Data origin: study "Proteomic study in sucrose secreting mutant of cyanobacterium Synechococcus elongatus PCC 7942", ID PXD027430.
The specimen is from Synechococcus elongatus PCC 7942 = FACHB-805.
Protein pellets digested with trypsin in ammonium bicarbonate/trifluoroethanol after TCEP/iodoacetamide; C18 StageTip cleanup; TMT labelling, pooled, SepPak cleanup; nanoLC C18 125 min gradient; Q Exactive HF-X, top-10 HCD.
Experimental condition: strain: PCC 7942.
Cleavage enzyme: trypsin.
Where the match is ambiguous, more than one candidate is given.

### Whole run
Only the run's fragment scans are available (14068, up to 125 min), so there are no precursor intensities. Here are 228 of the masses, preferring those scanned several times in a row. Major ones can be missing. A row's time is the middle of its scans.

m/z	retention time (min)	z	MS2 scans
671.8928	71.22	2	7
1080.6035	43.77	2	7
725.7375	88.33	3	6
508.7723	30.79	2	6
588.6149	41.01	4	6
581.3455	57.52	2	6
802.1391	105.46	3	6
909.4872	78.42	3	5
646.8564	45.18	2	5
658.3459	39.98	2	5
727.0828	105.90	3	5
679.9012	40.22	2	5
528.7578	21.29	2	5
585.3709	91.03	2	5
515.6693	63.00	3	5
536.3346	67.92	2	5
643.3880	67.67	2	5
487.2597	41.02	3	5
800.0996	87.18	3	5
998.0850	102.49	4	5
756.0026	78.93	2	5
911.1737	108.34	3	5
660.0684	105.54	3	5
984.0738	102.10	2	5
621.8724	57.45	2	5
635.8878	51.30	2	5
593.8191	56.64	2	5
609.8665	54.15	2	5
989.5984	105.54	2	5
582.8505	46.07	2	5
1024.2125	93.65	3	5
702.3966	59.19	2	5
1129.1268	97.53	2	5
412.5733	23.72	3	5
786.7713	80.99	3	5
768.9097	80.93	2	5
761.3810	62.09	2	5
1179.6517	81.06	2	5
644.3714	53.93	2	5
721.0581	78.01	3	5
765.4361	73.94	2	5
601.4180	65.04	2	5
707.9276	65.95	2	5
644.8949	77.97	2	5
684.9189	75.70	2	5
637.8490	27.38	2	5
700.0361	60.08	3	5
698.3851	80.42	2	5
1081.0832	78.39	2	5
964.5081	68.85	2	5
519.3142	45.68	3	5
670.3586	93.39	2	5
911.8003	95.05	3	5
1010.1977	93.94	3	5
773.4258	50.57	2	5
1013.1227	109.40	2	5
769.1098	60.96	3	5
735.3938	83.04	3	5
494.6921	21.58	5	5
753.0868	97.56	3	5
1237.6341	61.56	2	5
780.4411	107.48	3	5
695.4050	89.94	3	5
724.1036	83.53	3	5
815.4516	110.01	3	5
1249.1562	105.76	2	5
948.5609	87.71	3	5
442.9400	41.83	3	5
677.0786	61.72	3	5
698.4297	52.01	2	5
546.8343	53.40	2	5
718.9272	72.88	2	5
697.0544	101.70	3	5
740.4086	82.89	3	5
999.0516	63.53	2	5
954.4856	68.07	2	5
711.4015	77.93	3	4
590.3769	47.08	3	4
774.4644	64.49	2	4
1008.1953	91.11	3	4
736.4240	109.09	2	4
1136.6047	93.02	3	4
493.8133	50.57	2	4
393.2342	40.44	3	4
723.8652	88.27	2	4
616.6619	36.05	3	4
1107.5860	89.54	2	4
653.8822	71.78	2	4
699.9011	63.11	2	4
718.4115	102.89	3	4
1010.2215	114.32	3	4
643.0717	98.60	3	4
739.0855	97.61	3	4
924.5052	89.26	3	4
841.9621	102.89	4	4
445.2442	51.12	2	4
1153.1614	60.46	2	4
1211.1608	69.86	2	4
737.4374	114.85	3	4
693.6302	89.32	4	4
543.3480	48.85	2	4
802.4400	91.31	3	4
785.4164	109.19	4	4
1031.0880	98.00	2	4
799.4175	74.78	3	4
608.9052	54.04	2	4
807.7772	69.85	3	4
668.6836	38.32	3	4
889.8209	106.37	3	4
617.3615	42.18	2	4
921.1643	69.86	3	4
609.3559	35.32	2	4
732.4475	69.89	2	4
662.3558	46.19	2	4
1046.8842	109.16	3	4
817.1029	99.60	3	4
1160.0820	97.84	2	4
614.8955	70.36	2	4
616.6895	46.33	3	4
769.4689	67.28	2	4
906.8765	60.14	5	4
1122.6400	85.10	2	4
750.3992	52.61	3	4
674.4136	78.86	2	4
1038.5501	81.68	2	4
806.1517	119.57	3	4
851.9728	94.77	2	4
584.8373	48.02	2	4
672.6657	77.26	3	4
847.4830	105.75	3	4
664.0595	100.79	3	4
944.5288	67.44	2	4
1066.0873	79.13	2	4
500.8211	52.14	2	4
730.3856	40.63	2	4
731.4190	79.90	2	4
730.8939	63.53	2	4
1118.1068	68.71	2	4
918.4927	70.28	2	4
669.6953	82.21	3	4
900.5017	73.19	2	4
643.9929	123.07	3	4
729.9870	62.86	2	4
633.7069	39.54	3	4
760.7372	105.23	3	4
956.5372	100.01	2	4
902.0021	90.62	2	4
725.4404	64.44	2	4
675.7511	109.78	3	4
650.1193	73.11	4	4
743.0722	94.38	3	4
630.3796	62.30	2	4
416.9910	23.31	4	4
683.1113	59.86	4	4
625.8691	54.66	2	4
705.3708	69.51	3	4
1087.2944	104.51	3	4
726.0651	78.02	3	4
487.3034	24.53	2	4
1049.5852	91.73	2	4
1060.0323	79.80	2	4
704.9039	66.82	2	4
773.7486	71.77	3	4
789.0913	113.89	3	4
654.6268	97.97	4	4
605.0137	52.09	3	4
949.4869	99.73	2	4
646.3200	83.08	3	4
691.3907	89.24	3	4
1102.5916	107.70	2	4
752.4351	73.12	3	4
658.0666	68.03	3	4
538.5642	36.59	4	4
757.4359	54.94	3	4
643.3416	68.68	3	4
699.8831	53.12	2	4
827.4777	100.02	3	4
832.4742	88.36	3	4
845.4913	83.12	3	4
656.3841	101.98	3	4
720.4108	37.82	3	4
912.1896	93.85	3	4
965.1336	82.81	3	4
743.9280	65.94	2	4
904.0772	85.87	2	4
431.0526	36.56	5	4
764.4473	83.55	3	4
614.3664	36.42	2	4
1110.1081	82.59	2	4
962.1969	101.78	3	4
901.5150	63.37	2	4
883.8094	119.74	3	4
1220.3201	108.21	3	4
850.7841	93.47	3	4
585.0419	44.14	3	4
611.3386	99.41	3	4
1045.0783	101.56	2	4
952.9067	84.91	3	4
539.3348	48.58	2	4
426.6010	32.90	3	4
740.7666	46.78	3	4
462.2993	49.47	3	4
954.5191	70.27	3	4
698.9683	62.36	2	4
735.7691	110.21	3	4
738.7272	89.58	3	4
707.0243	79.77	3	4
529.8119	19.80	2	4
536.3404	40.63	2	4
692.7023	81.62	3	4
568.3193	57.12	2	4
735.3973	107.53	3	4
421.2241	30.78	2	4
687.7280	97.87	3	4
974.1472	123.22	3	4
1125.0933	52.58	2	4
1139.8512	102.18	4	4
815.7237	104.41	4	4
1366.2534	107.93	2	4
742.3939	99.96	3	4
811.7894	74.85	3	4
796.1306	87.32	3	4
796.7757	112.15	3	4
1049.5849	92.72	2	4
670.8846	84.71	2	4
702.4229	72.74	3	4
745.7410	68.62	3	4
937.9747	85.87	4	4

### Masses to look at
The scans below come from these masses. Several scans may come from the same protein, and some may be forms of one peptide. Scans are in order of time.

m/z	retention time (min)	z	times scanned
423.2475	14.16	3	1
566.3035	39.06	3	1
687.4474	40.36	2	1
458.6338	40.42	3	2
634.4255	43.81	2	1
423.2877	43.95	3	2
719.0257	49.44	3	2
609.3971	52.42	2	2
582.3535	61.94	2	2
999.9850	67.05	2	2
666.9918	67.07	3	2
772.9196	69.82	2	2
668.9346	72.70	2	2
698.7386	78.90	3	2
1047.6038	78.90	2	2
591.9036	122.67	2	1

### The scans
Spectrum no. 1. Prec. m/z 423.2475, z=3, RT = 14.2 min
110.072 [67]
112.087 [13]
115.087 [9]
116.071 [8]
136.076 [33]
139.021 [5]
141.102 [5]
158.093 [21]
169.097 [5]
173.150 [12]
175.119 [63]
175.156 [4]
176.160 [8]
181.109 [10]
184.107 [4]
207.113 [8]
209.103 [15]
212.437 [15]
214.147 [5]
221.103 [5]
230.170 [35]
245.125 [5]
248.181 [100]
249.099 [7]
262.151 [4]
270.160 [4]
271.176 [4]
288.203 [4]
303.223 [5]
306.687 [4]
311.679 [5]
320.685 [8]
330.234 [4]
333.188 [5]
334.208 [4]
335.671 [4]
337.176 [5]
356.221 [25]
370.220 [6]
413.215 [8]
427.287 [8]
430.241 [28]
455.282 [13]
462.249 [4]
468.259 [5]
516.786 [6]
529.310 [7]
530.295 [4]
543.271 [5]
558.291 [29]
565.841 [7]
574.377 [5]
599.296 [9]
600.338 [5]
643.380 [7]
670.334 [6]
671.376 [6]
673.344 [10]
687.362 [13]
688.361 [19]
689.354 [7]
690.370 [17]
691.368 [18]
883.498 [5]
Peak labels:
m/z 175.119: y(1)
m/z 262.151: y(2)
m/z 333.188: y(3)
m/z 430.241: y(4)
m/z 529.310: y(5)
m/z 270.160: b(3)^2
m/z 320.685: b(4)^2
m/z 370.220: b(5)^2
m/z 158.093: y(1)-17
m/z 245.125: y(2)-17
m/z 413.215: y(4)-17
m/z 207.113: y(4)-17^2
m/z 883.498: y(9)-18
m/z 311.679: b(4)-18^2
m/z 110.072: immonium H
m/z 112.087: immonium R-17
m/z 230.170: tag ion
Shortlist:
  (+229.16)-HATTVVPASR - firm

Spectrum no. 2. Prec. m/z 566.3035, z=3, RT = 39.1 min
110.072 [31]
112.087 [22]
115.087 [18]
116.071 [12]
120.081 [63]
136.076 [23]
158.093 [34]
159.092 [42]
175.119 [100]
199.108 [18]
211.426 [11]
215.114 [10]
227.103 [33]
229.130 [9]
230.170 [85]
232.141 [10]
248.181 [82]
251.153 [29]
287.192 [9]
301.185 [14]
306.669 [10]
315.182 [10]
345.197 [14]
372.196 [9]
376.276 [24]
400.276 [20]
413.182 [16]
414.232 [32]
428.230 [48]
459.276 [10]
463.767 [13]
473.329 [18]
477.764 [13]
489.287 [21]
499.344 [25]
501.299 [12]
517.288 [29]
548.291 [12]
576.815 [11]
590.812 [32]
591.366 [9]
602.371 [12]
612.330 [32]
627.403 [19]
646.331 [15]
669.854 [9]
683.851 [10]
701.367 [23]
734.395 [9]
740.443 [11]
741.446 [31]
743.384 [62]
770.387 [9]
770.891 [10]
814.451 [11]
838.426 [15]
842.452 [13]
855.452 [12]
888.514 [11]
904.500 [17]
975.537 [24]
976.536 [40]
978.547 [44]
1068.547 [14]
Peak labels:
m/z 175.119: y(1)
m/z 232.141: y(2)
m/z 517.288: y(4)
m/z 646.331: y(5)
m/z 743.384: y(6)
m/z 372.196: y(6)^2
m/z 842.452: y(7)
m/z 1068.547: y(9)
m/z 345.197: b(1)
m/z 501.299: b(2)
m/z 251.153: b(2)^2
m/z 315.182: b(3)^2
m/z 855.452: b(5)
m/z 428.230: b(5)^2
m/z 477.764: b(6)^2
m/z 590.812: b(8)^2
m/z 683.851: b(9)^2
m/z 158.093: y(1)-17
m/z 215.114: y(2)-17
m/z 612.330: b(3)-17
m/z 306.669: b(3)-17^2
m/z 838.426: b(5)-17
m/z 413.182: internal PEW
m/z 112.087: immonium R-17
m/z 159.092: immonium W
m/z 230.170: tag ion
Shortlist:
  (+229.16)-DRQPEVPEWVGR - firm

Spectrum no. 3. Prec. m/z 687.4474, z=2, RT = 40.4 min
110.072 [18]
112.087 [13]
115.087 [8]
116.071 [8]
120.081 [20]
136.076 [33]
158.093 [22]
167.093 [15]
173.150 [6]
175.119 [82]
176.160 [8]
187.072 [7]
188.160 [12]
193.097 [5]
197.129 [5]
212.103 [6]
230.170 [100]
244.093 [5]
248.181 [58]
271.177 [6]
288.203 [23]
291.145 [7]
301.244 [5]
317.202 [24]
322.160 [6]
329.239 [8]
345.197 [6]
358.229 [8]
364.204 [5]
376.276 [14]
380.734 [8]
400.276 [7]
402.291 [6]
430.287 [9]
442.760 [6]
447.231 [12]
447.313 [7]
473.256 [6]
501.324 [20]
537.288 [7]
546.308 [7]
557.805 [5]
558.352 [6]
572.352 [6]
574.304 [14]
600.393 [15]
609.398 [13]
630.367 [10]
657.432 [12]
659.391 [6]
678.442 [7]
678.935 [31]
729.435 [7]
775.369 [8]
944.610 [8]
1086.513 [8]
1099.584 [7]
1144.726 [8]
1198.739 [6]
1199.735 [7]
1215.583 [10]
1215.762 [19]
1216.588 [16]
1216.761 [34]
Peak labels:
m/z 175.119: y(1)
m/z 944.610: y(6)
m/z 317.202: b(1)
m/z 430.287: b(2)
m/z 501.324: b(3)
m/z 630.367: b(4)
m/z 729.435: b(5)
m/z 600.393: b(7)^2
m/z 158.093: y(1)-17
m/z 402.291: a(2)
m/z 678.442: precursor-18^2
m/z 678.935: precursor-17^2
m/z 112.087: immonium R-17
m/z 230.170: tag ion
Shortlist:
  (+229.16)-SIAEVLK(+229.16)R - firm

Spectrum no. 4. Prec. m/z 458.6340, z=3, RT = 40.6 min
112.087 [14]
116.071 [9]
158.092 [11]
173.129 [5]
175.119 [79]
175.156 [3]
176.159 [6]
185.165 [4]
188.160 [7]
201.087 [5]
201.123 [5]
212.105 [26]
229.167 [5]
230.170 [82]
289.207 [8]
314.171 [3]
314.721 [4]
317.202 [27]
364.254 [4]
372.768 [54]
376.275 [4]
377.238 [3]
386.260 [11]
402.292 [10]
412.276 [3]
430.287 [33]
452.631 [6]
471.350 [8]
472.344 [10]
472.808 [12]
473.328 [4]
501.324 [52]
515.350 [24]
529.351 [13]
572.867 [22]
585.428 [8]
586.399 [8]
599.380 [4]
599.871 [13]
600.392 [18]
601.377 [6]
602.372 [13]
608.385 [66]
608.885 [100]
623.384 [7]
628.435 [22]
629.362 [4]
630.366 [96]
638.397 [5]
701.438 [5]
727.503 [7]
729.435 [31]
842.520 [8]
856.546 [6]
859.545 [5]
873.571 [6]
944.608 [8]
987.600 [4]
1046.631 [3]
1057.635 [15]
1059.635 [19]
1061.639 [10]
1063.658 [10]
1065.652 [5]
Same neutral mass as scan 3, at another charge and at about the same time. The peaks in common include scan 3's b(1), b(2), b(3), b(4), b(5), b(7)^2, y(1) and y(6).
Peak labels:
m/z 175.119: y(1)
m/z 372.768: y(4)^2
m/z 873.571: y(5)
m/z 944.608: y(6)
m/z 472.808: y(6)^2
m/z 529.351: y(7)^2
m/z 317.202: b(1)
m/z 430.287: b(2)
m/z 501.324: b(3)
m/z 630.366: b(4)
m/z 729.435: b(5)
m/z 842.520: b(6)
m/z 600.392: b(7)^2
m/z 158.092: y(1)-17
m/z 515.350: y(2)-17
m/z 628.435: y(3)-17
m/z 314.721: y(3)-17^2
m/z 727.503: y(4)-17
m/z 364.254: y(4)-17^2
m/z 856.546: y(5)-17
m/z 412.276: b(2)-18
m/z 289.207: a(1)
m/z 402.292: a(2)
m/z 473.328: a(3)
m/z 602.372: a(4)
m/z 701.438: a(5)
m/z 452.631: precursor-18^3
m/z 201.087: internal AE
m/z 314.171: internal IAE
m/z 471.350: internal LK(+229.16)
m/z 112.087: immonium R-17
m/z 230.170: tag ion
Shortlist:
  (+229.16)-SIAEVLK(+229.16)R - firm

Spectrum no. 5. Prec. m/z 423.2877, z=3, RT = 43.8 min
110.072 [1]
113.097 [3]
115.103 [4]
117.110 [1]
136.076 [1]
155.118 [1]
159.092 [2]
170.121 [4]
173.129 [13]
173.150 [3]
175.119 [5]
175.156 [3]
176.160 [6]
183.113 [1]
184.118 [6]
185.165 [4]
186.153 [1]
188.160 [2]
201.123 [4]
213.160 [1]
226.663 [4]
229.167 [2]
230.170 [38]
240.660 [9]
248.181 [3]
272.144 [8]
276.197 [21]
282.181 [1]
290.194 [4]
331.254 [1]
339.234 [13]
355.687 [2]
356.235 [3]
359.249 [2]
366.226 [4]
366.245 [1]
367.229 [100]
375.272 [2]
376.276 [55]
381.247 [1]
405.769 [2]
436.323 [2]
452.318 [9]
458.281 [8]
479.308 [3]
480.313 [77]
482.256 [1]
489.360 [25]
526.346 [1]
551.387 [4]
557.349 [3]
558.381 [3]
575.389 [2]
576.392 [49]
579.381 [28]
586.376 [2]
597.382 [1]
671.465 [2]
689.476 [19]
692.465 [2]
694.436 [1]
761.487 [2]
Peak labels:
m/z 376.276: y(1)
m/z 489.360: y(2)
m/z 576.392: y(3)
m/z 689.476: y(4)
m/z 367.229: b(1)
m/z 184.118: b(1)^2
m/z 480.313: b(2)
m/z 240.660: b(2)^2
m/z 579.381: b(3)
m/z 290.194: b(3)^2
m/z 692.465: b(4)
m/z 359.249: y(1)-17
m/z 558.381: y(3)-18
m/z 671.465: y(4)-18
m/z 761.487: b(5)-18
m/z 381.247: b(5)-18^2
m/z 339.234: a(1)
m/z 452.318: a(2)
m/z 551.387: a(3)
m/z 173.129: internal LS-28
m/z 183.113: internal LS-18
m/z 185.165: internal LV-28
m/z 201.123: internal LS
m/z 213.160: internal LV
m/z 110.072: immonium H
m/z 230.170: tag ion
Shortlist:
  (+229.16)-HLVLSLK(+229.16) - firm

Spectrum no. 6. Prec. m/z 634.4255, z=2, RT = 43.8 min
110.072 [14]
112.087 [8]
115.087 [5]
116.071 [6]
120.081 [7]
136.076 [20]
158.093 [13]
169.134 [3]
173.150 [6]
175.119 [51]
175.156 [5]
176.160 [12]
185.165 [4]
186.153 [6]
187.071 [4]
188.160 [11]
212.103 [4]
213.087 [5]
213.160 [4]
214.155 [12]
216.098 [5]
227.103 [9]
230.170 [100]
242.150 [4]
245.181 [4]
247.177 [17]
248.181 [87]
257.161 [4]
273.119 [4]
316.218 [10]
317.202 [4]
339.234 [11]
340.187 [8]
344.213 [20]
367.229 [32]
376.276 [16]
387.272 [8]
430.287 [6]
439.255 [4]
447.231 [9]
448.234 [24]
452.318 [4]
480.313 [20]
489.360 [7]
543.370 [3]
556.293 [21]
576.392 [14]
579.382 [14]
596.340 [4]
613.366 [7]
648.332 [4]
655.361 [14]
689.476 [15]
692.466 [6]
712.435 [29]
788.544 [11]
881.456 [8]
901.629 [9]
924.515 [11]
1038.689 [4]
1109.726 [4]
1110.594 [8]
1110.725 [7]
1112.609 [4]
The same neutral mass as scan 5, in a different charge state and at about the same time. Recurring here: scan 5's b(1), b(2), b(3), b(4), y(1), y(2), y(3) and y(4).
Peak labels:
m/z 376.276: y(1)
m/z 489.360: y(2)
m/z 576.392: y(3)
m/z 689.476: y(4)
m/z 788.544: y(5)
m/z 901.629: y(6)
m/z 367.229: b(1)
m/z 480.313: b(2)
m/z 579.382: b(3)
m/z 692.466: b(4)
m/z 339.234: a(1)
m/z 452.318: a(2)
m/z 110.072: immonium H
m/z 230.170: tag ion
Shortlist:
  (+229.16)-HLVLSLK(+229.16) - good
Probably co-isolated: (+229.16)-NPDVPELVR, 2+, precursor 634.36. Ions: y(1) 175.119, y(3) 387.272, b(3) 556.293, y(5) 613.366, b(4) 655.361, y(6) 712.435, b(6) 881.456, y(8) 924.515

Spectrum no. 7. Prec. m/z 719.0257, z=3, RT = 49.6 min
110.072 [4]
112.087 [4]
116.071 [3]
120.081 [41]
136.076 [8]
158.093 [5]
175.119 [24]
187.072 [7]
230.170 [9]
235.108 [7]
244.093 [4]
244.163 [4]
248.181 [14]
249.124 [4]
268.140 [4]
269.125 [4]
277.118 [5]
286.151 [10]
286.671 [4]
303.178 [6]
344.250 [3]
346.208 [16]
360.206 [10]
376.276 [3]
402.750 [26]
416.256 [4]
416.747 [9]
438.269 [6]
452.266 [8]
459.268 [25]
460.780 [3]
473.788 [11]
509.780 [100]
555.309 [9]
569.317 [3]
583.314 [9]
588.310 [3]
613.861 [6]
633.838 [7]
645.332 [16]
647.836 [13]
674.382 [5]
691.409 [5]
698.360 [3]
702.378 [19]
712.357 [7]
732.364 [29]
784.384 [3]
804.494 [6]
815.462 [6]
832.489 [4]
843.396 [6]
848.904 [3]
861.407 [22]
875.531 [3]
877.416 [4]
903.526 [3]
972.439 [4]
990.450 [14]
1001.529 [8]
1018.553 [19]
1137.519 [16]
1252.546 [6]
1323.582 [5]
Peak labels:
m/z 175.119: y(1)
m/z 303.178: y(2)
m/z 459.268: y(4)
m/z 588.310: y(5)
m/z 645.332: y(6)
m/z 732.364: y(7)
m/z 861.407: y(8)
m/z 990.450: y(9)
m/z 1137.519: y(10)
m/z 1252.546: y(11)
m/z 1323.582: y(12)
m/z 286.671: b(3)^2
m/z 360.206: b(4)^2
m/z 832.489: b(5)
m/z 416.747: b(5)^2
m/z 903.526: b(6)
m/z 452.266: b(6)^2
m/z 1018.553: b(7)
m/z 509.780: b(7)^2
m/z 583.314: b(8)^2
m/z 647.836: b(9)^2
m/z 712.357: b(10)^2
m/z 784.384: b(12)^2
m/z 848.904: b(13)^2
m/z 877.416: b(14)^2
m/z 158.093: y(1)-17
m/z 286.151: y(2)-17
m/z 843.396: y(8)-18
m/z 972.439: y(9)-18
m/z 555.309: b(3)-17
m/z 702.378: b(4)-17
m/z 815.462: b(5)-17
m/z 1001.529: b(7)-17
m/z 804.494: a(5)
m/z 875.531: a(6)
m/z 187.072: internal EG
m/z 244.093: internal GEG
m/z 249.124: internal FE-28
m/z 277.118: internal FE
m/z 112.087: immonium R-17
m/z 120.081: immonium F
m/z 230.170: tag ion
Shortlist:
  (+229.16)-REGFIADFEESGEGVQR - firm

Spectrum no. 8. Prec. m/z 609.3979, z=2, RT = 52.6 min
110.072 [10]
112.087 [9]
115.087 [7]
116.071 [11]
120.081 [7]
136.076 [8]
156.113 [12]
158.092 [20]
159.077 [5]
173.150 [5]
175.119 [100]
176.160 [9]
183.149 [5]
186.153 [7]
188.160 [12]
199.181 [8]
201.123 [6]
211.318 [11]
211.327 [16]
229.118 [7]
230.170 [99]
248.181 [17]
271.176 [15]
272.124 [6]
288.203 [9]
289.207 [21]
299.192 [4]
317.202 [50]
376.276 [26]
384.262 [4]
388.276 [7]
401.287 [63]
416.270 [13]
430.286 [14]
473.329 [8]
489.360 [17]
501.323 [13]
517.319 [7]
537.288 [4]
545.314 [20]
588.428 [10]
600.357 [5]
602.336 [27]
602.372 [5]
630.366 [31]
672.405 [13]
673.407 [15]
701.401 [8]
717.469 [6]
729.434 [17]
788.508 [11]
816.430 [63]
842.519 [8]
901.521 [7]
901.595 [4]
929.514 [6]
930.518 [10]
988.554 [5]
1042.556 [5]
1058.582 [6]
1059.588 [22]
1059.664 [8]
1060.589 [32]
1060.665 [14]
Relative to scan 4, this peptide measures about 156.10 Da lighter. Shared peaks include scan 4's b(1), b(2), b(3), b(4), b(5) and b(6). Shifted by that mass: scan 4's y(5) to 717.469 (y(4) here), y(6) to 788.508 (y(5) here).
Peak labels:
m/z 376.276: y(1)
m/z 489.360: y(2)
m/z 588.428: y(3)
m/z 717.469: y(4)
m/z 788.508: y(5)
m/z 901.595: y(6)
m/z 317.202: b(1)
m/z 430.286: b(2)
m/z 501.323: b(3)
m/z 630.366: b(4)
m/z 729.434: b(5)
m/z 842.519: b(6)
m/z 289.207: a(1)
m/z 473.329: a(3)
m/z 602.372: a(4)
m/z 230.170: tag ion
Shortlist:
  (+229.16)-SIAEVLK(+229.16) - firm
Probably co-isolated: (+229.16)-SVEGVDLLR, 2+, precursor 608.86. Ions: y(1) 175.119, y(2) 288.203, y(3) 401.287, b(2) 416.270, b(3) 545.314, b(4) 602.336, y(6) 672.405, b(5) 701.401, b(6) 816.430, b(7) 929.514

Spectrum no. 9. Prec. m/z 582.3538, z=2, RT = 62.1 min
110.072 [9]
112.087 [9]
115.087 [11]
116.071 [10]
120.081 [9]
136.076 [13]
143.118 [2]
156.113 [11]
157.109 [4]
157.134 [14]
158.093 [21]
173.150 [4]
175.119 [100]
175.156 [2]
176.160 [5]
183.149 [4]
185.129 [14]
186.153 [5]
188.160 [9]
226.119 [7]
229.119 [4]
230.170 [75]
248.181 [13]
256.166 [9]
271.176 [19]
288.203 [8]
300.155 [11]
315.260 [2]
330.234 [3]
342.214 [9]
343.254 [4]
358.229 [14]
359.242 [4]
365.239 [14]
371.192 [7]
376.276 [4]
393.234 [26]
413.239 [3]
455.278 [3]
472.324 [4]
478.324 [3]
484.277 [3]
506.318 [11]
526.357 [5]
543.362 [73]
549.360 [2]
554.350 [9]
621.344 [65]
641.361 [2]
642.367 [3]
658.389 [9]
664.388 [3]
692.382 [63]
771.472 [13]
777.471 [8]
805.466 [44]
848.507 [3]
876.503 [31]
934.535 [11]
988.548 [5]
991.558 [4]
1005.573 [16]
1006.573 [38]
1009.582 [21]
Peak labels:
m/z 175.119: y(1)
m/z 288.203: y(2)
m/z 359.242: y(3)
m/z 472.324: y(4)
m/z 543.362: y(5)
m/z 658.389: y(6)
m/z 771.472: y(7)
m/z 393.234: b(1)
m/z 506.318: b(2)
m/z 621.344: b(3)
m/z 692.382: b(4)
m/z 805.466: b(5)
m/z 876.503: b(6)
m/z 157.109: y(1)-18
m/z 158.093: y(1)-17
m/z 271.176: y(2)-17
m/z 342.214: y(3)-17
m/z 641.361: y(6)-17
m/z 365.239: a(1)
m/z 478.324: a(2)
m/z 664.388: a(4)
m/z 777.471: a(5)
m/z 848.507: a(6)
m/z 157.134: internal AL-28
m/z 185.129: internal AL
m/z 229.119: internal LD
m/z 256.166: internal ALA
m/z 300.155: internal LDA
m/z 371.192: internal DALA
m/z 413.239: internal LDAL
m/z 112.087: immonium R-17
m/z 136.076: immonium Y
m/z 230.170: tag ion
Shortlist:
  (+229.16)-YLDALAIR - firm

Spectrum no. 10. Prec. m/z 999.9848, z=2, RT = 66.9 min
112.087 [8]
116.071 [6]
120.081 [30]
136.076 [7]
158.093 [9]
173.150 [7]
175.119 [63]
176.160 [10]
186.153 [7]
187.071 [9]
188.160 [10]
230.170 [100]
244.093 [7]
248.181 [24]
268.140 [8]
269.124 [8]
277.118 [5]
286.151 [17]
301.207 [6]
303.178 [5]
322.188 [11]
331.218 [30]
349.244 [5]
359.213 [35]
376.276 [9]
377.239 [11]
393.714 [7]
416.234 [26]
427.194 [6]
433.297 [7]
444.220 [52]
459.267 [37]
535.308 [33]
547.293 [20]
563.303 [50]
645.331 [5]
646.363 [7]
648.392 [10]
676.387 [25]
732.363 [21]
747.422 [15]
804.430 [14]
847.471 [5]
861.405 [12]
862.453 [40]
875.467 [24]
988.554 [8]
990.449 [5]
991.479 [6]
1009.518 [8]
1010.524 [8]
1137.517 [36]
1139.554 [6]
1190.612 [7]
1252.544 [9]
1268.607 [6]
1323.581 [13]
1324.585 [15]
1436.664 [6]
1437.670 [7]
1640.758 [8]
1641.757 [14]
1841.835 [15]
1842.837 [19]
Compared with scan 7, this peptide measures about 156.10 Da lighter. Recurring here: scan 7's y(4), y(6), y(7), y(8), y(9), y(10), y(11) and y(12). Shifted by that mass: that scan's b(5) to 676.387 (b(4) here), b(6) to 747.422 (b(5) here), b(7) to 862.453 (b(6) here).
Peak labels:
m/z 175.119: y(1)
m/z 303.178: y(2)
m/z 459.267: y(4)
m/z 645.331: y(6)
m/z 732.363: y(7)
m/z 861.405: y(8)
m/z 990.449: y(9)
m/z 1137.517: y(10)
m/z 1252.544: y(11)
m/z 1323.581: y(12)
m/z 1436.664: y(13)
m/z 1640.758: y(15)
m/z 359.213: b(1)
m/z 416.234: b(2)
m/z 563.303: b(3)
m/z 676.387: b(4)
m/z 747.422: b(5)
m/z 862.453: b(6)
m/z 1009.518: b(7)
m/z 158.093: y(1)-17
m/z 286.151: y(2)-17
m/z 331.218: a(1)
m/z 535.308: a(3)
m/z 648.392: a(4)
m/z 991.479: precursor-17^2
m/z 187.071: internal AD
m/z 244.093: internal GEG
m/z 277.118: internal FE
m/z 112.087: immonium R-17
m/z 120.081: immonium F
m/z 230.170: tag ion
m/z 1010.524: b(7) iso1
m/z 1324.585: y(12) iso1
m/z 1437.670: y(13) iso1
m/z 1641.757: y(15) iso1
Shortlist:
  (+229.16)-EGFIADFEESGEGVQR - firm

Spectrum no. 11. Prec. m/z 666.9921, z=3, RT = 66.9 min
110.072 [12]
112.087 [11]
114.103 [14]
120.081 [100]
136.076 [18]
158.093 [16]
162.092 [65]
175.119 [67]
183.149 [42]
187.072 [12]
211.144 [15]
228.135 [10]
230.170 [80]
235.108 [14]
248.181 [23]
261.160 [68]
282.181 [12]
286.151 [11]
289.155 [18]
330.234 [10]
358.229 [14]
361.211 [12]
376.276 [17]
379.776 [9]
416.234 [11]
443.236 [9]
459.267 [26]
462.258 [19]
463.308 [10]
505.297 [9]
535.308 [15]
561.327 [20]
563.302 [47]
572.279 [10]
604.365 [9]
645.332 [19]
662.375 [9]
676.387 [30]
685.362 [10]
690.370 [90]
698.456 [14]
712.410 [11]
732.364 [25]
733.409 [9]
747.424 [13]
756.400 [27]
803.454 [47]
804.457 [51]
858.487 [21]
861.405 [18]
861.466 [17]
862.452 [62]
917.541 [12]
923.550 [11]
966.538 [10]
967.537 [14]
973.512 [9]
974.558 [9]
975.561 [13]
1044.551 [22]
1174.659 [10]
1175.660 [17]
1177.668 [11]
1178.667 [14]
The same neutral mass as scan 10, at another charge and at about the same time. Recurring here: that scan's b(4), b(5), b(6), y(1), y(4), y(6), y(7) and y(8).
Peak labels:
m/z 175.119: y(1)
m/z 459.267: y(4)
m/z 645.332: y(6)
m/z 732.364: y(7)
m/z 861.405: y(8)
m/z 416.234: b(2)
m/z 563.302: b(3)
m/z 676.387: b(4)
m/z 747.424: b(5)
m/z 862.452: b(6)
m/z 158.093: y(1)-17
m/z 286.151: y(2)-17
m/z 535.308: a(3)
m/z 112.087: immonium R-17
m/z 120.081: immonium F
m/z 230.170: tag ion
Shortlist:
  (+229.16)-EGFIADFEESGEGVQR - firm
Probably co-isolated: (+229.16)-QFVEQLLAR, 2+, precursor 666.90. Ions: b(2) 505.297, b(3) 604.365, b(4) 733.409, b(5) 861.466, b(6) 974.558, y(8) 975.561

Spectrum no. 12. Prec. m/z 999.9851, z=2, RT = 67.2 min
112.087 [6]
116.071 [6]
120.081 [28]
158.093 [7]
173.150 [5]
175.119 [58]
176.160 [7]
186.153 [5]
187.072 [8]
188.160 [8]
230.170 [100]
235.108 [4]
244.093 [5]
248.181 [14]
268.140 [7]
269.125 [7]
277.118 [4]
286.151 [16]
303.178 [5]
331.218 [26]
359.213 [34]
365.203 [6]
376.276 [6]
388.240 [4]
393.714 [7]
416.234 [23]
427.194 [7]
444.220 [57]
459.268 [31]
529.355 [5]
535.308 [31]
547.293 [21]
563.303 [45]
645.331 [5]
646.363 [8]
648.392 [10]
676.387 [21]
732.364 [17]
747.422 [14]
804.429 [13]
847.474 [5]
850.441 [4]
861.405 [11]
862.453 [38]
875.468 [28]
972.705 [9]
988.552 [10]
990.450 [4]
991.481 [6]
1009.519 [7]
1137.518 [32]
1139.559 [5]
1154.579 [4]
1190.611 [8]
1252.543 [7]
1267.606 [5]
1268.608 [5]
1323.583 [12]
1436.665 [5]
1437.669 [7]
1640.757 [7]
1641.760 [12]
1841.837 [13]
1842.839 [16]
The same precursor as scan 10 and at about the same time. Shared peaks include that scan's y(7), y(8), y(9), y(10), y(11), y(12), y(13) and y(15).
Peak labels:
m/z 175.119: y(1)
m/z 303.178: y(2)
m/z 459.268: y(4)
m/z 645.331: y(6)
m/z 732.364: y(7)
m/z 861.405: y(8)
m/z 990.450: y(9)
m/z 1137.518: y(10)
m/z 1252.543: y(11)
m/z 1323.583: y(12)
m/z 1436.665: y(13)
m/z 1640.757: y(15)
m/z 359.213: b(1)
m/z 416.234: b(2)
m/z 563.303: b(3)
m/z 676.387: b(4)
m/z 747.422: b(5)
m/z 862.453: b(6)
m/z 1009.519: b(7)
m/z 1267.606: b(9)
m/z 158.093: y(1)-17
m/z 286.151: y(2)-17
m/z 331.218: a(1)
m/z 388.240: a(2)
m/z 535.308: a(3)
m/z 648.392: a(4)
m/z 187.072: internal AD
m/z 244.093: internal GEG
m/z 277.118: internal FE
m/z 112.087: immonium R-17
m/z 120.081: immonium F
m/z 230.170: tag ion
m/z 1268.608: b(9) iso1
m/z 1437.669: y(13) iso1
m/z 1641.760: y(15) iso1
Shortlist:
  (+229.16)-EGFIADFEESGEGVQR - firm

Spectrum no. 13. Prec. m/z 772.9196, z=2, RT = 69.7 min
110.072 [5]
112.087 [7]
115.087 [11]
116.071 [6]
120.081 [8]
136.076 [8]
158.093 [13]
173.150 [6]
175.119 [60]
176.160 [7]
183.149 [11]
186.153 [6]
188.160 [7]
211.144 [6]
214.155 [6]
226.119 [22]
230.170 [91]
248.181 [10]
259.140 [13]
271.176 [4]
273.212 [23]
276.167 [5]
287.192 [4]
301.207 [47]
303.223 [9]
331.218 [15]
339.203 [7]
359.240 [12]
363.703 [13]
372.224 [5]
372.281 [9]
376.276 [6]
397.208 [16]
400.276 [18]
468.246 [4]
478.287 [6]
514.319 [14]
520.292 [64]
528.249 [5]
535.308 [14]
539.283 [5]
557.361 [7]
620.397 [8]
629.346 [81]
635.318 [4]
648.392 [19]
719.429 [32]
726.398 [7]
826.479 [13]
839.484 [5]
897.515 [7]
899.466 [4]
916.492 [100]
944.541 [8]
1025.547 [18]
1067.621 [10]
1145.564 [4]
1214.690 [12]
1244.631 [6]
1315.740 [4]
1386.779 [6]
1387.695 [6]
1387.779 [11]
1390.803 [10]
Peak labels:
m/z 175.119: y(1)
m/z 276.167: y(2)
m/z 520.292: y(4)
m/z 635.318: y(5)
m/z 916.492: y(8)
m/z 1145.564: y(10)
m/z 1244.631: y(11)
m/z 301.207: b(1)
m/z 400.276: b(2)
m/z 514.319: b(3)
m/z 629.346: b(4)
m/z 726.398: b(5)
m/z 839.484: b(6)
m/z 1025.547: b(8)
m/z 158.093: y(1)-17
m/z 259.140: y(2)-17
m/z 372.224: y(3)-17
m/z 899.466: y(8)-17
m/z 273.212: a(1)
m/z 372.281: a(2)
m/z 183.149: internal PI-28
m/z 211.144: internal PI
m/z 397.208: internal DPIA
m/z 528.249: internal PIADM
m/z 112.087: immonium R-17
m/z 230.170: tag ion
Shortlist:
  (+229.16)-AVNDPIADMLTR - firm
Probably co-isolated: (+229.16)-TFGLAPQIEALR, 2+, precursor 772.95. Ions: y(3) 359.240, b(2) 478.287, b(3) 535.308, b(4) 648.392, b(5) 719.429, y(7) 826.479, y(8) 897.515, b(7) 944.541, y(10) 1067.621, y(11) 1214.690

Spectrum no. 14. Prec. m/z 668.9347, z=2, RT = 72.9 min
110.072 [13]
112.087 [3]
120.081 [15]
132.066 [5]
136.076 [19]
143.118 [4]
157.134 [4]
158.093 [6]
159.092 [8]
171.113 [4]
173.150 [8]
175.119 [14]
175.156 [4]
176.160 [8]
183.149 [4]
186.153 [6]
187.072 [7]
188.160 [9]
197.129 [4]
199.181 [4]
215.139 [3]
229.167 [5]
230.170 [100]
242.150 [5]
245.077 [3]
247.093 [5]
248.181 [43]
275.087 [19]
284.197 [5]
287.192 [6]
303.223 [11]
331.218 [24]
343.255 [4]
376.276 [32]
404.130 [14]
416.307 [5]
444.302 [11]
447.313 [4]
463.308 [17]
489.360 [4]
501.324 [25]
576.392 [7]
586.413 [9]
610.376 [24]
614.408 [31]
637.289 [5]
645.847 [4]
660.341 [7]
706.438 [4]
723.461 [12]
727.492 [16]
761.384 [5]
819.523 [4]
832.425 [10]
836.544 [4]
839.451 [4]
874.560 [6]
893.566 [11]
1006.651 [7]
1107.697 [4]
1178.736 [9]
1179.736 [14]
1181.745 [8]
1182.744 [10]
Peak labels:
m/z 376.276: y(1)
m/z 463.308: y(2)
m/z 610.376: y(3)
m/z 723.461: y(4)
m/z 836.544: y(5)
m/z 893.566: y(6)
m/z 1006.651: y(7)
m/z 331.218: b(1)
m/z 444.302: b(2)
m/z 501.324: b(3)
m/z 614.408: b(4)
m/z 727.492: b(5)
m/z 874.560: b(6)
m/z 706.438: y(4)-17
m/z 819.523: y(5)-17
m/z 303.223: a(1)
m/z 416.307: a(2)
m/z 586.413: a(4)
m/z 284.197: internal LGL
m/z 120.081: immonium F
m/z 230.170: tag ion
Shortlist:
  (+229.16)-TLGLIFSK(+229.16) - firm

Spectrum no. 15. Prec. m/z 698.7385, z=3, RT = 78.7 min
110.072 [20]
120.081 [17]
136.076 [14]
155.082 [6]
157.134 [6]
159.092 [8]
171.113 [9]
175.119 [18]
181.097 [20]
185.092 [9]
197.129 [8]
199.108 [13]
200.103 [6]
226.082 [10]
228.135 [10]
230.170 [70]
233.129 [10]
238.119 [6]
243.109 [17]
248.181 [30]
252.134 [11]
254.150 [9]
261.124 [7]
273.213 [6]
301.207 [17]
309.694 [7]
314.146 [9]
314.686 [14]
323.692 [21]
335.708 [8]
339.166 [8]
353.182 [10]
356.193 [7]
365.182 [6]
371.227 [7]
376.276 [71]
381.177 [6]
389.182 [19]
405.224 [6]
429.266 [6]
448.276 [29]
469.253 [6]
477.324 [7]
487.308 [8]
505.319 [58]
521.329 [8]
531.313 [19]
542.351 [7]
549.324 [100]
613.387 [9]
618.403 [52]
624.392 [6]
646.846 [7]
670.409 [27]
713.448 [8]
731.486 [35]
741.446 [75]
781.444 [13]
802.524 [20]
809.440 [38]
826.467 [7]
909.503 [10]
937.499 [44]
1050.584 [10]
Peak labels:
m/z 376.276: y(1)
m/z 505.319: y(2)
m/z 618.403: y(3)
m/z 731.486: y(4)
m/z 802.524: y(5)
m/z 301.207: b(1)
m/z 448.276: b(2)
m/z 549.324: b(3)
m/z 809.440: b(5)
m/z 937.499: b(6)
m/z 1050.584: b(7)
m/z 487.308: y(2)-18
m/z 531.313: b(3)-18
m/z 273.213: a(1)
m/z 521.329: a(3)
m/z 781.444: a(5)
m/z 909.503: a(6)
m/z 171.113: internal TP-28
m/z 181.097: internal TP-18
m/z 199.108: internal TP
m/z 200.103: internal QA
m/z 228.135: internal LN
m/z 233.129: internal PY-28
m/z 243.109: internal NQ
m/z 261.124: internal PY
m/z 314.146: internal NQA
m/z 356.193: internal QLN
m/z 389.182: internal PYQ
m/z 120.081: immonium F
m/z 136.076: immonium Y
m/z 230.170: tag ion
Shortlist:
  (+229.16)-AFTPYQLNQALLEK(+229.16) - firm

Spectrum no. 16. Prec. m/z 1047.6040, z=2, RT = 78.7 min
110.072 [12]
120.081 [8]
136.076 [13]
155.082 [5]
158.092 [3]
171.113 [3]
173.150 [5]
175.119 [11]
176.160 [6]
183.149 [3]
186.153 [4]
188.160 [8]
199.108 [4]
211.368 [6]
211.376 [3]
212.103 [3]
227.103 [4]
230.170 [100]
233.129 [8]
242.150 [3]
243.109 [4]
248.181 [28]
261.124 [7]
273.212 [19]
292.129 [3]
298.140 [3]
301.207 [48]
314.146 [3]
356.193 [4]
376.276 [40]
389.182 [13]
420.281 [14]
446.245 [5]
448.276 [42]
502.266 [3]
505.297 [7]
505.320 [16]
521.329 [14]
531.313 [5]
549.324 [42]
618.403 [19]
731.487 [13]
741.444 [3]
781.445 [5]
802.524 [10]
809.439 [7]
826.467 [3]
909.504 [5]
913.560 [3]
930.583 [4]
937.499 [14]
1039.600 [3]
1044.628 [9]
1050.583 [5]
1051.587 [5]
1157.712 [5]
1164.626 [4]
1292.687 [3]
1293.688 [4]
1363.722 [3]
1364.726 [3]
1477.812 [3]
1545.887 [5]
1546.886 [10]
The same neutral mass as scan 15, at another charge and at about the same time. Recurring here: that scan's b(5), b(6), b(7), y(1), y(2), y(3), y(4) and y(5).
Peak labels:
m/z 376.276: y(1)
m/z 505.320: y(2)
m/z 618.403: y(3)
m/z 731.487: y(4)
m/z 802.524: y(5)
m/z 930.583: y(6)
m/z 1044.628: y(7)
m/z 1157.712: y(8)
m/z 1545.887: y(11)
m/z 301.207: b(1)
m/z 448.276: b(2)
m/z 549.324: b(3)
m/z 809.439: b(5)
m/z 937.499: b(6)
m/z 1050.583: b(7)
m/z 1164.626: b(8)
m/z 1292.687: b(9)
m/z 1363.722: b(10)
m/z 913.560: y(6)-17
m/z 531.313: b(3)-18
m/z 273.212: a(1)
m/z 420.281: a(2)
m/z 521.329: a(3)
m/z 781.445: a(5)
m/z 909.504: a(6)
m/z 171.113: internal TP-28
m/z 199.108: internal TP
m/z 233.129: internal PY-28
m/z 242.150: internal QL
m/z 243.109: internal NQ
m/z 261.124: internal PY
m/z 292.129: internal YQ
m/z 314.146: internal NQA
m/z 356.193: internal QLN
m/z 389.182: internal PYQ
m/z 502.266: internal PYQL
m/z 120.081: immonium F
m/z 136.076: immonium Y
m/z 230.170: tag ion
m/z 1051.587: b(7) iso1
m/z 1293.688: b(9) iso1
m/z 1364.726: b(10) iso1
Shortlist:
  (+229.16)-AFTPYQLNQALLEK(+229.16) - firm

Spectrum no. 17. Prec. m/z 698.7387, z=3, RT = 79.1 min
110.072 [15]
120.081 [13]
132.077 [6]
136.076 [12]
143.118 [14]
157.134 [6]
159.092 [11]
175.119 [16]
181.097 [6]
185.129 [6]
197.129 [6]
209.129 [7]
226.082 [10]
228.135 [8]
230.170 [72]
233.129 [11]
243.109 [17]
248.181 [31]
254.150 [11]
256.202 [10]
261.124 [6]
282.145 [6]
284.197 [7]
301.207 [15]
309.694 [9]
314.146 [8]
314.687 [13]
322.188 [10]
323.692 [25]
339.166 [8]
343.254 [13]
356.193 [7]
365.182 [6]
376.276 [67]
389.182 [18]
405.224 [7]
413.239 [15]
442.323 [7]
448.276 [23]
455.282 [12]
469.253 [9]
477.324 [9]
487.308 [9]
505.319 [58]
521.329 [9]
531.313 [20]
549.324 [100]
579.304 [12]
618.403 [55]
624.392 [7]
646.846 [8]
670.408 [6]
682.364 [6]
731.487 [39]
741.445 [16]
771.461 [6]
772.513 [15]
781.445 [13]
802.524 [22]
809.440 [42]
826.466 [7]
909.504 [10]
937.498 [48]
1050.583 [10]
Same precursor as scan 15 and at about the same time. Shared peaks include that scan's b(5), b(6), b(7), y(1), y(2), y(3), y(4) and y(5).
Peak labels:
m/z 376.276: y(1)
m/z 505.319: y(2)
m/z 618.403: y(3)
m/z 731.487: y(4)
m/z 802.524: y(5)
m/z 301.207: b(1)
m/z 448.276: b(2)
m/z 549.324: b(3)
m/z 809.440: b(5)
m/z 937.498: b(6)
m/z 1050.583: b(7)
m/z 487.308: y(2)-18
m/z 531.313: b(3)-18
m/z 521.329: a(3)
m/z 781.445: a(5)
m/z 909.504: a(6)
m/z 157.134: internal AL-28
m/z 185.129: internal AL
m/z 228.135: internal LN
m/z 233.129: internal PY-28
m/z 243.109: internal NQ
m/z 261.124: internal PY
m/z 314.146: internal NQA
m/z 356.193: internal QLN
m/z 389.182: internal PYQ
m/z 120.081: immonium F
m/z 136.076: immonium Y
m/z 230.170: tag ion
Shortlist:
  (+229.16)-AFTPYQLNQALLEK(+229.16) - firm

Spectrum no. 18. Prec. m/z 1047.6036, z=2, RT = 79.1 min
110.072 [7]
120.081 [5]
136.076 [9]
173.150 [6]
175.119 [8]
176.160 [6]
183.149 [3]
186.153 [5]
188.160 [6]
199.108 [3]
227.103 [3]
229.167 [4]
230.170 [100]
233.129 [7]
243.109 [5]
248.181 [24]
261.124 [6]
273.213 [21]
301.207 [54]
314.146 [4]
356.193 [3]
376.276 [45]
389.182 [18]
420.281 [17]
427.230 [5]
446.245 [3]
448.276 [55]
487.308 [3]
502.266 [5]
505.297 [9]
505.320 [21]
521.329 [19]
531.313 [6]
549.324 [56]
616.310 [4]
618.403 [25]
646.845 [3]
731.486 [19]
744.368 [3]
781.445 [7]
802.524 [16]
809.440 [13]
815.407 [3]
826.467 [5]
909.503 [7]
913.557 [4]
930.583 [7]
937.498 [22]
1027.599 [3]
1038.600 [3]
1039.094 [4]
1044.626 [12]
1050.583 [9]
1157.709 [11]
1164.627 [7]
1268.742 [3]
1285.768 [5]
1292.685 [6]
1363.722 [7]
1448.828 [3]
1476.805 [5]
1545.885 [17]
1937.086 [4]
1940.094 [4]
Same precursor as scan 16 and at about the same time. Recurring here: that scan's y(2), y(3), y(4), y(5), y(6), y(7), y(8) and y(11).
Peak labels:
m/z 376.276: y(1)
m/z 505.320: y(2)
m/z 618.403: y(3)
m/z 731.486: y(4)
m/z 802.524: y(5)
m/z 930.583: y(6)
m/z 1044.626: y(7)
m/z 1157.709: y(8)
m/z 1285.768: y(9)
m/z 1448.828: y(10)
m/z 1545.885: y(11)
m/z 301.207: b(1)
m/z 448.276: b(2)
m/z 549.324: b(3)
m/z 809.440: b(5)
m/z 937.498: b(6)
m/z 1050.583: b(7)
m/z 1164.627: b(8)
m/z 1292.685: b(9)
m/z 1363.722: b(10)
m/z 1476.805: b(11)
m/z 487.308: y(2)-18
m/z 913.557: y(6)-17
m/z 1027.599: y(7)-17
m/z 1268.742: y(9)-17
m/z 531.313: b(3)-18
m/z 273.213: a(1)
m/z 420.281: a(2)
m/z 521.329: a(3)
m/z 781.445: a(5)
m/z 909.503: a(6)
m/z 1038.600: precursor-18^2
m/z 1039.094: precursor-17^2
m/z 199.108: internal TP
m/z 233.129: internal PY-28
m/z 243.109: internal NQ
m/z 261.124: internal PY
m/z 314.146: internal NQA
m/z 356.193: internal QLN
m/z 389.182: internal PYQ
m/z 427.230: internal LNQA
m/z 502.266: internal PYQL
m/z 616.310: internal PYQLN
m/z 744.368: internal PYQLNQ
m/z 120.081: immonium F
m/z 136.076: immonium Y
m/z 230.170: tag ion
Shortlist:
  (+229.16)-AFTPYQLNQALLEK(+229.16) - firm

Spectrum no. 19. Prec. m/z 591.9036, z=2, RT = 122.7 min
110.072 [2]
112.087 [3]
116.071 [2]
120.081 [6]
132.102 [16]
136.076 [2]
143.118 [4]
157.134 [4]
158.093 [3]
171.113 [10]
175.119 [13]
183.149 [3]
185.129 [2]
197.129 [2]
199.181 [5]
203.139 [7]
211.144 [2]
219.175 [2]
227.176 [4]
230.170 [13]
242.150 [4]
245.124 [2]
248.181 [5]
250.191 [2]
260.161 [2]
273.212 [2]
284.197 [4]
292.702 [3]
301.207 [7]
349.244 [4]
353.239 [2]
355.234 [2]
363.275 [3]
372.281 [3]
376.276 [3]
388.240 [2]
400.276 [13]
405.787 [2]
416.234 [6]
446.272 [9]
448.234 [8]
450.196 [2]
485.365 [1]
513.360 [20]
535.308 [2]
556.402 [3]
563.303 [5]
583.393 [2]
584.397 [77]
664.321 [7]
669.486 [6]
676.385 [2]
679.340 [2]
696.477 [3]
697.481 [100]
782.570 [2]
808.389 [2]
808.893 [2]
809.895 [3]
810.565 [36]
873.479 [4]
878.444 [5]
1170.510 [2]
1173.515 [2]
Peak labels:
m/z 132.102: y(1)
m/z 203.139: y(2)
m/z 260.161: y(3)
m/z 301.207: b(1)
m/z 400.276: b(2)
m/z 513.360: b(3)
m/z 584.397: b(4)
m/z 697.481: b(5)
m/z 810.565: b(6)
m/z 185.129: y(2)-18
m/z 242.150: y(3)-18
m/z 355.234: y(4)-18
m/z 273.212: a(1)
m/z 372.281: a(2)
m/z 485.365: a(3)
m/z 556.402: a(4)
m/z 669.486: a(5)
m/z 782.570: a(6)
m/z 583.393: precursor-17^2
m/z 143.118: internal LG-28
m/z 171.113: internal LG
m/z 199.181: internal LL-28
m/z 227.176: internal LL
m/z 284.197: internal VLA
m/z 230.170: tag ion
Shortlist:
  (+229.16)-AVLALLLGAI - firm

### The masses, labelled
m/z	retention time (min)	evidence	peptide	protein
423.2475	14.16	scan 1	(+229.16)-HATTVVPASR	rpsH
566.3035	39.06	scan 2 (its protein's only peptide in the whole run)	(+229.16)-DRQPEVPEWVGR	MAPEG family protein (Q31QW4) (rests on one peptide)
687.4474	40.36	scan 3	(+229.16)-SIAEVLK(+229.16)R	rpsH
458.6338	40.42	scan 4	(+229.16)-SIAEVLK(+229.16)R	rpsH
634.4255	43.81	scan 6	(+229.16)-HLVLSLK(+229.16)	rpsH
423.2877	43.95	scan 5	(+229.16)-HLVLSLK(+229.16)	rpsH
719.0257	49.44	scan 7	(+229.16)-REGFIADFEESGEGVQR	rpsH
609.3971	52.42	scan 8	(+229.16)-SIAEVLK(+229.16)	rpsH
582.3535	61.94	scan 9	(+229.16)-YLDALAIR	argF
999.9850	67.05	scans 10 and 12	(+229.16)-EGFIADFEESGEGVQR	rpsH
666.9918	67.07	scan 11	(+229.16)-EGFIADFEESGEGVQR	rpsH
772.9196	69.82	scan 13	(+229.16)-AVNDPIADMLTR	rpsH
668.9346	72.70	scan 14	(+229.16)-TLGLIFSK(+229.16)	argF
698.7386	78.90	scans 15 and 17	(+229.16)-AFTPYQLNQALLEK(+229.16)	argF
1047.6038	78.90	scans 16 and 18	(+229.16)-AFTPYQLNQALLEK(+229.16)	argF
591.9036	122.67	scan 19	(+229.16)-AVLALLLGAI	argF

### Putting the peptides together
- Scans 1, 3, 4, 5, 6, 7, 8, 10, 11, 12 and 13: 7 peptides of Small ribosomal subunit protein uS8 (rpsH, Q31L20). These scans cover residues 2-13, 22-31 and 35-65 of its 133 residues.
- Scans 9, 14, 15, 16, 17, 18 and 19: 4 peptides of Ornithine carbamoyltransferase (argF, Q935Y4). These scans cover residues 41-48, 94-101, 239-252 and 296-305 of its 305 residues.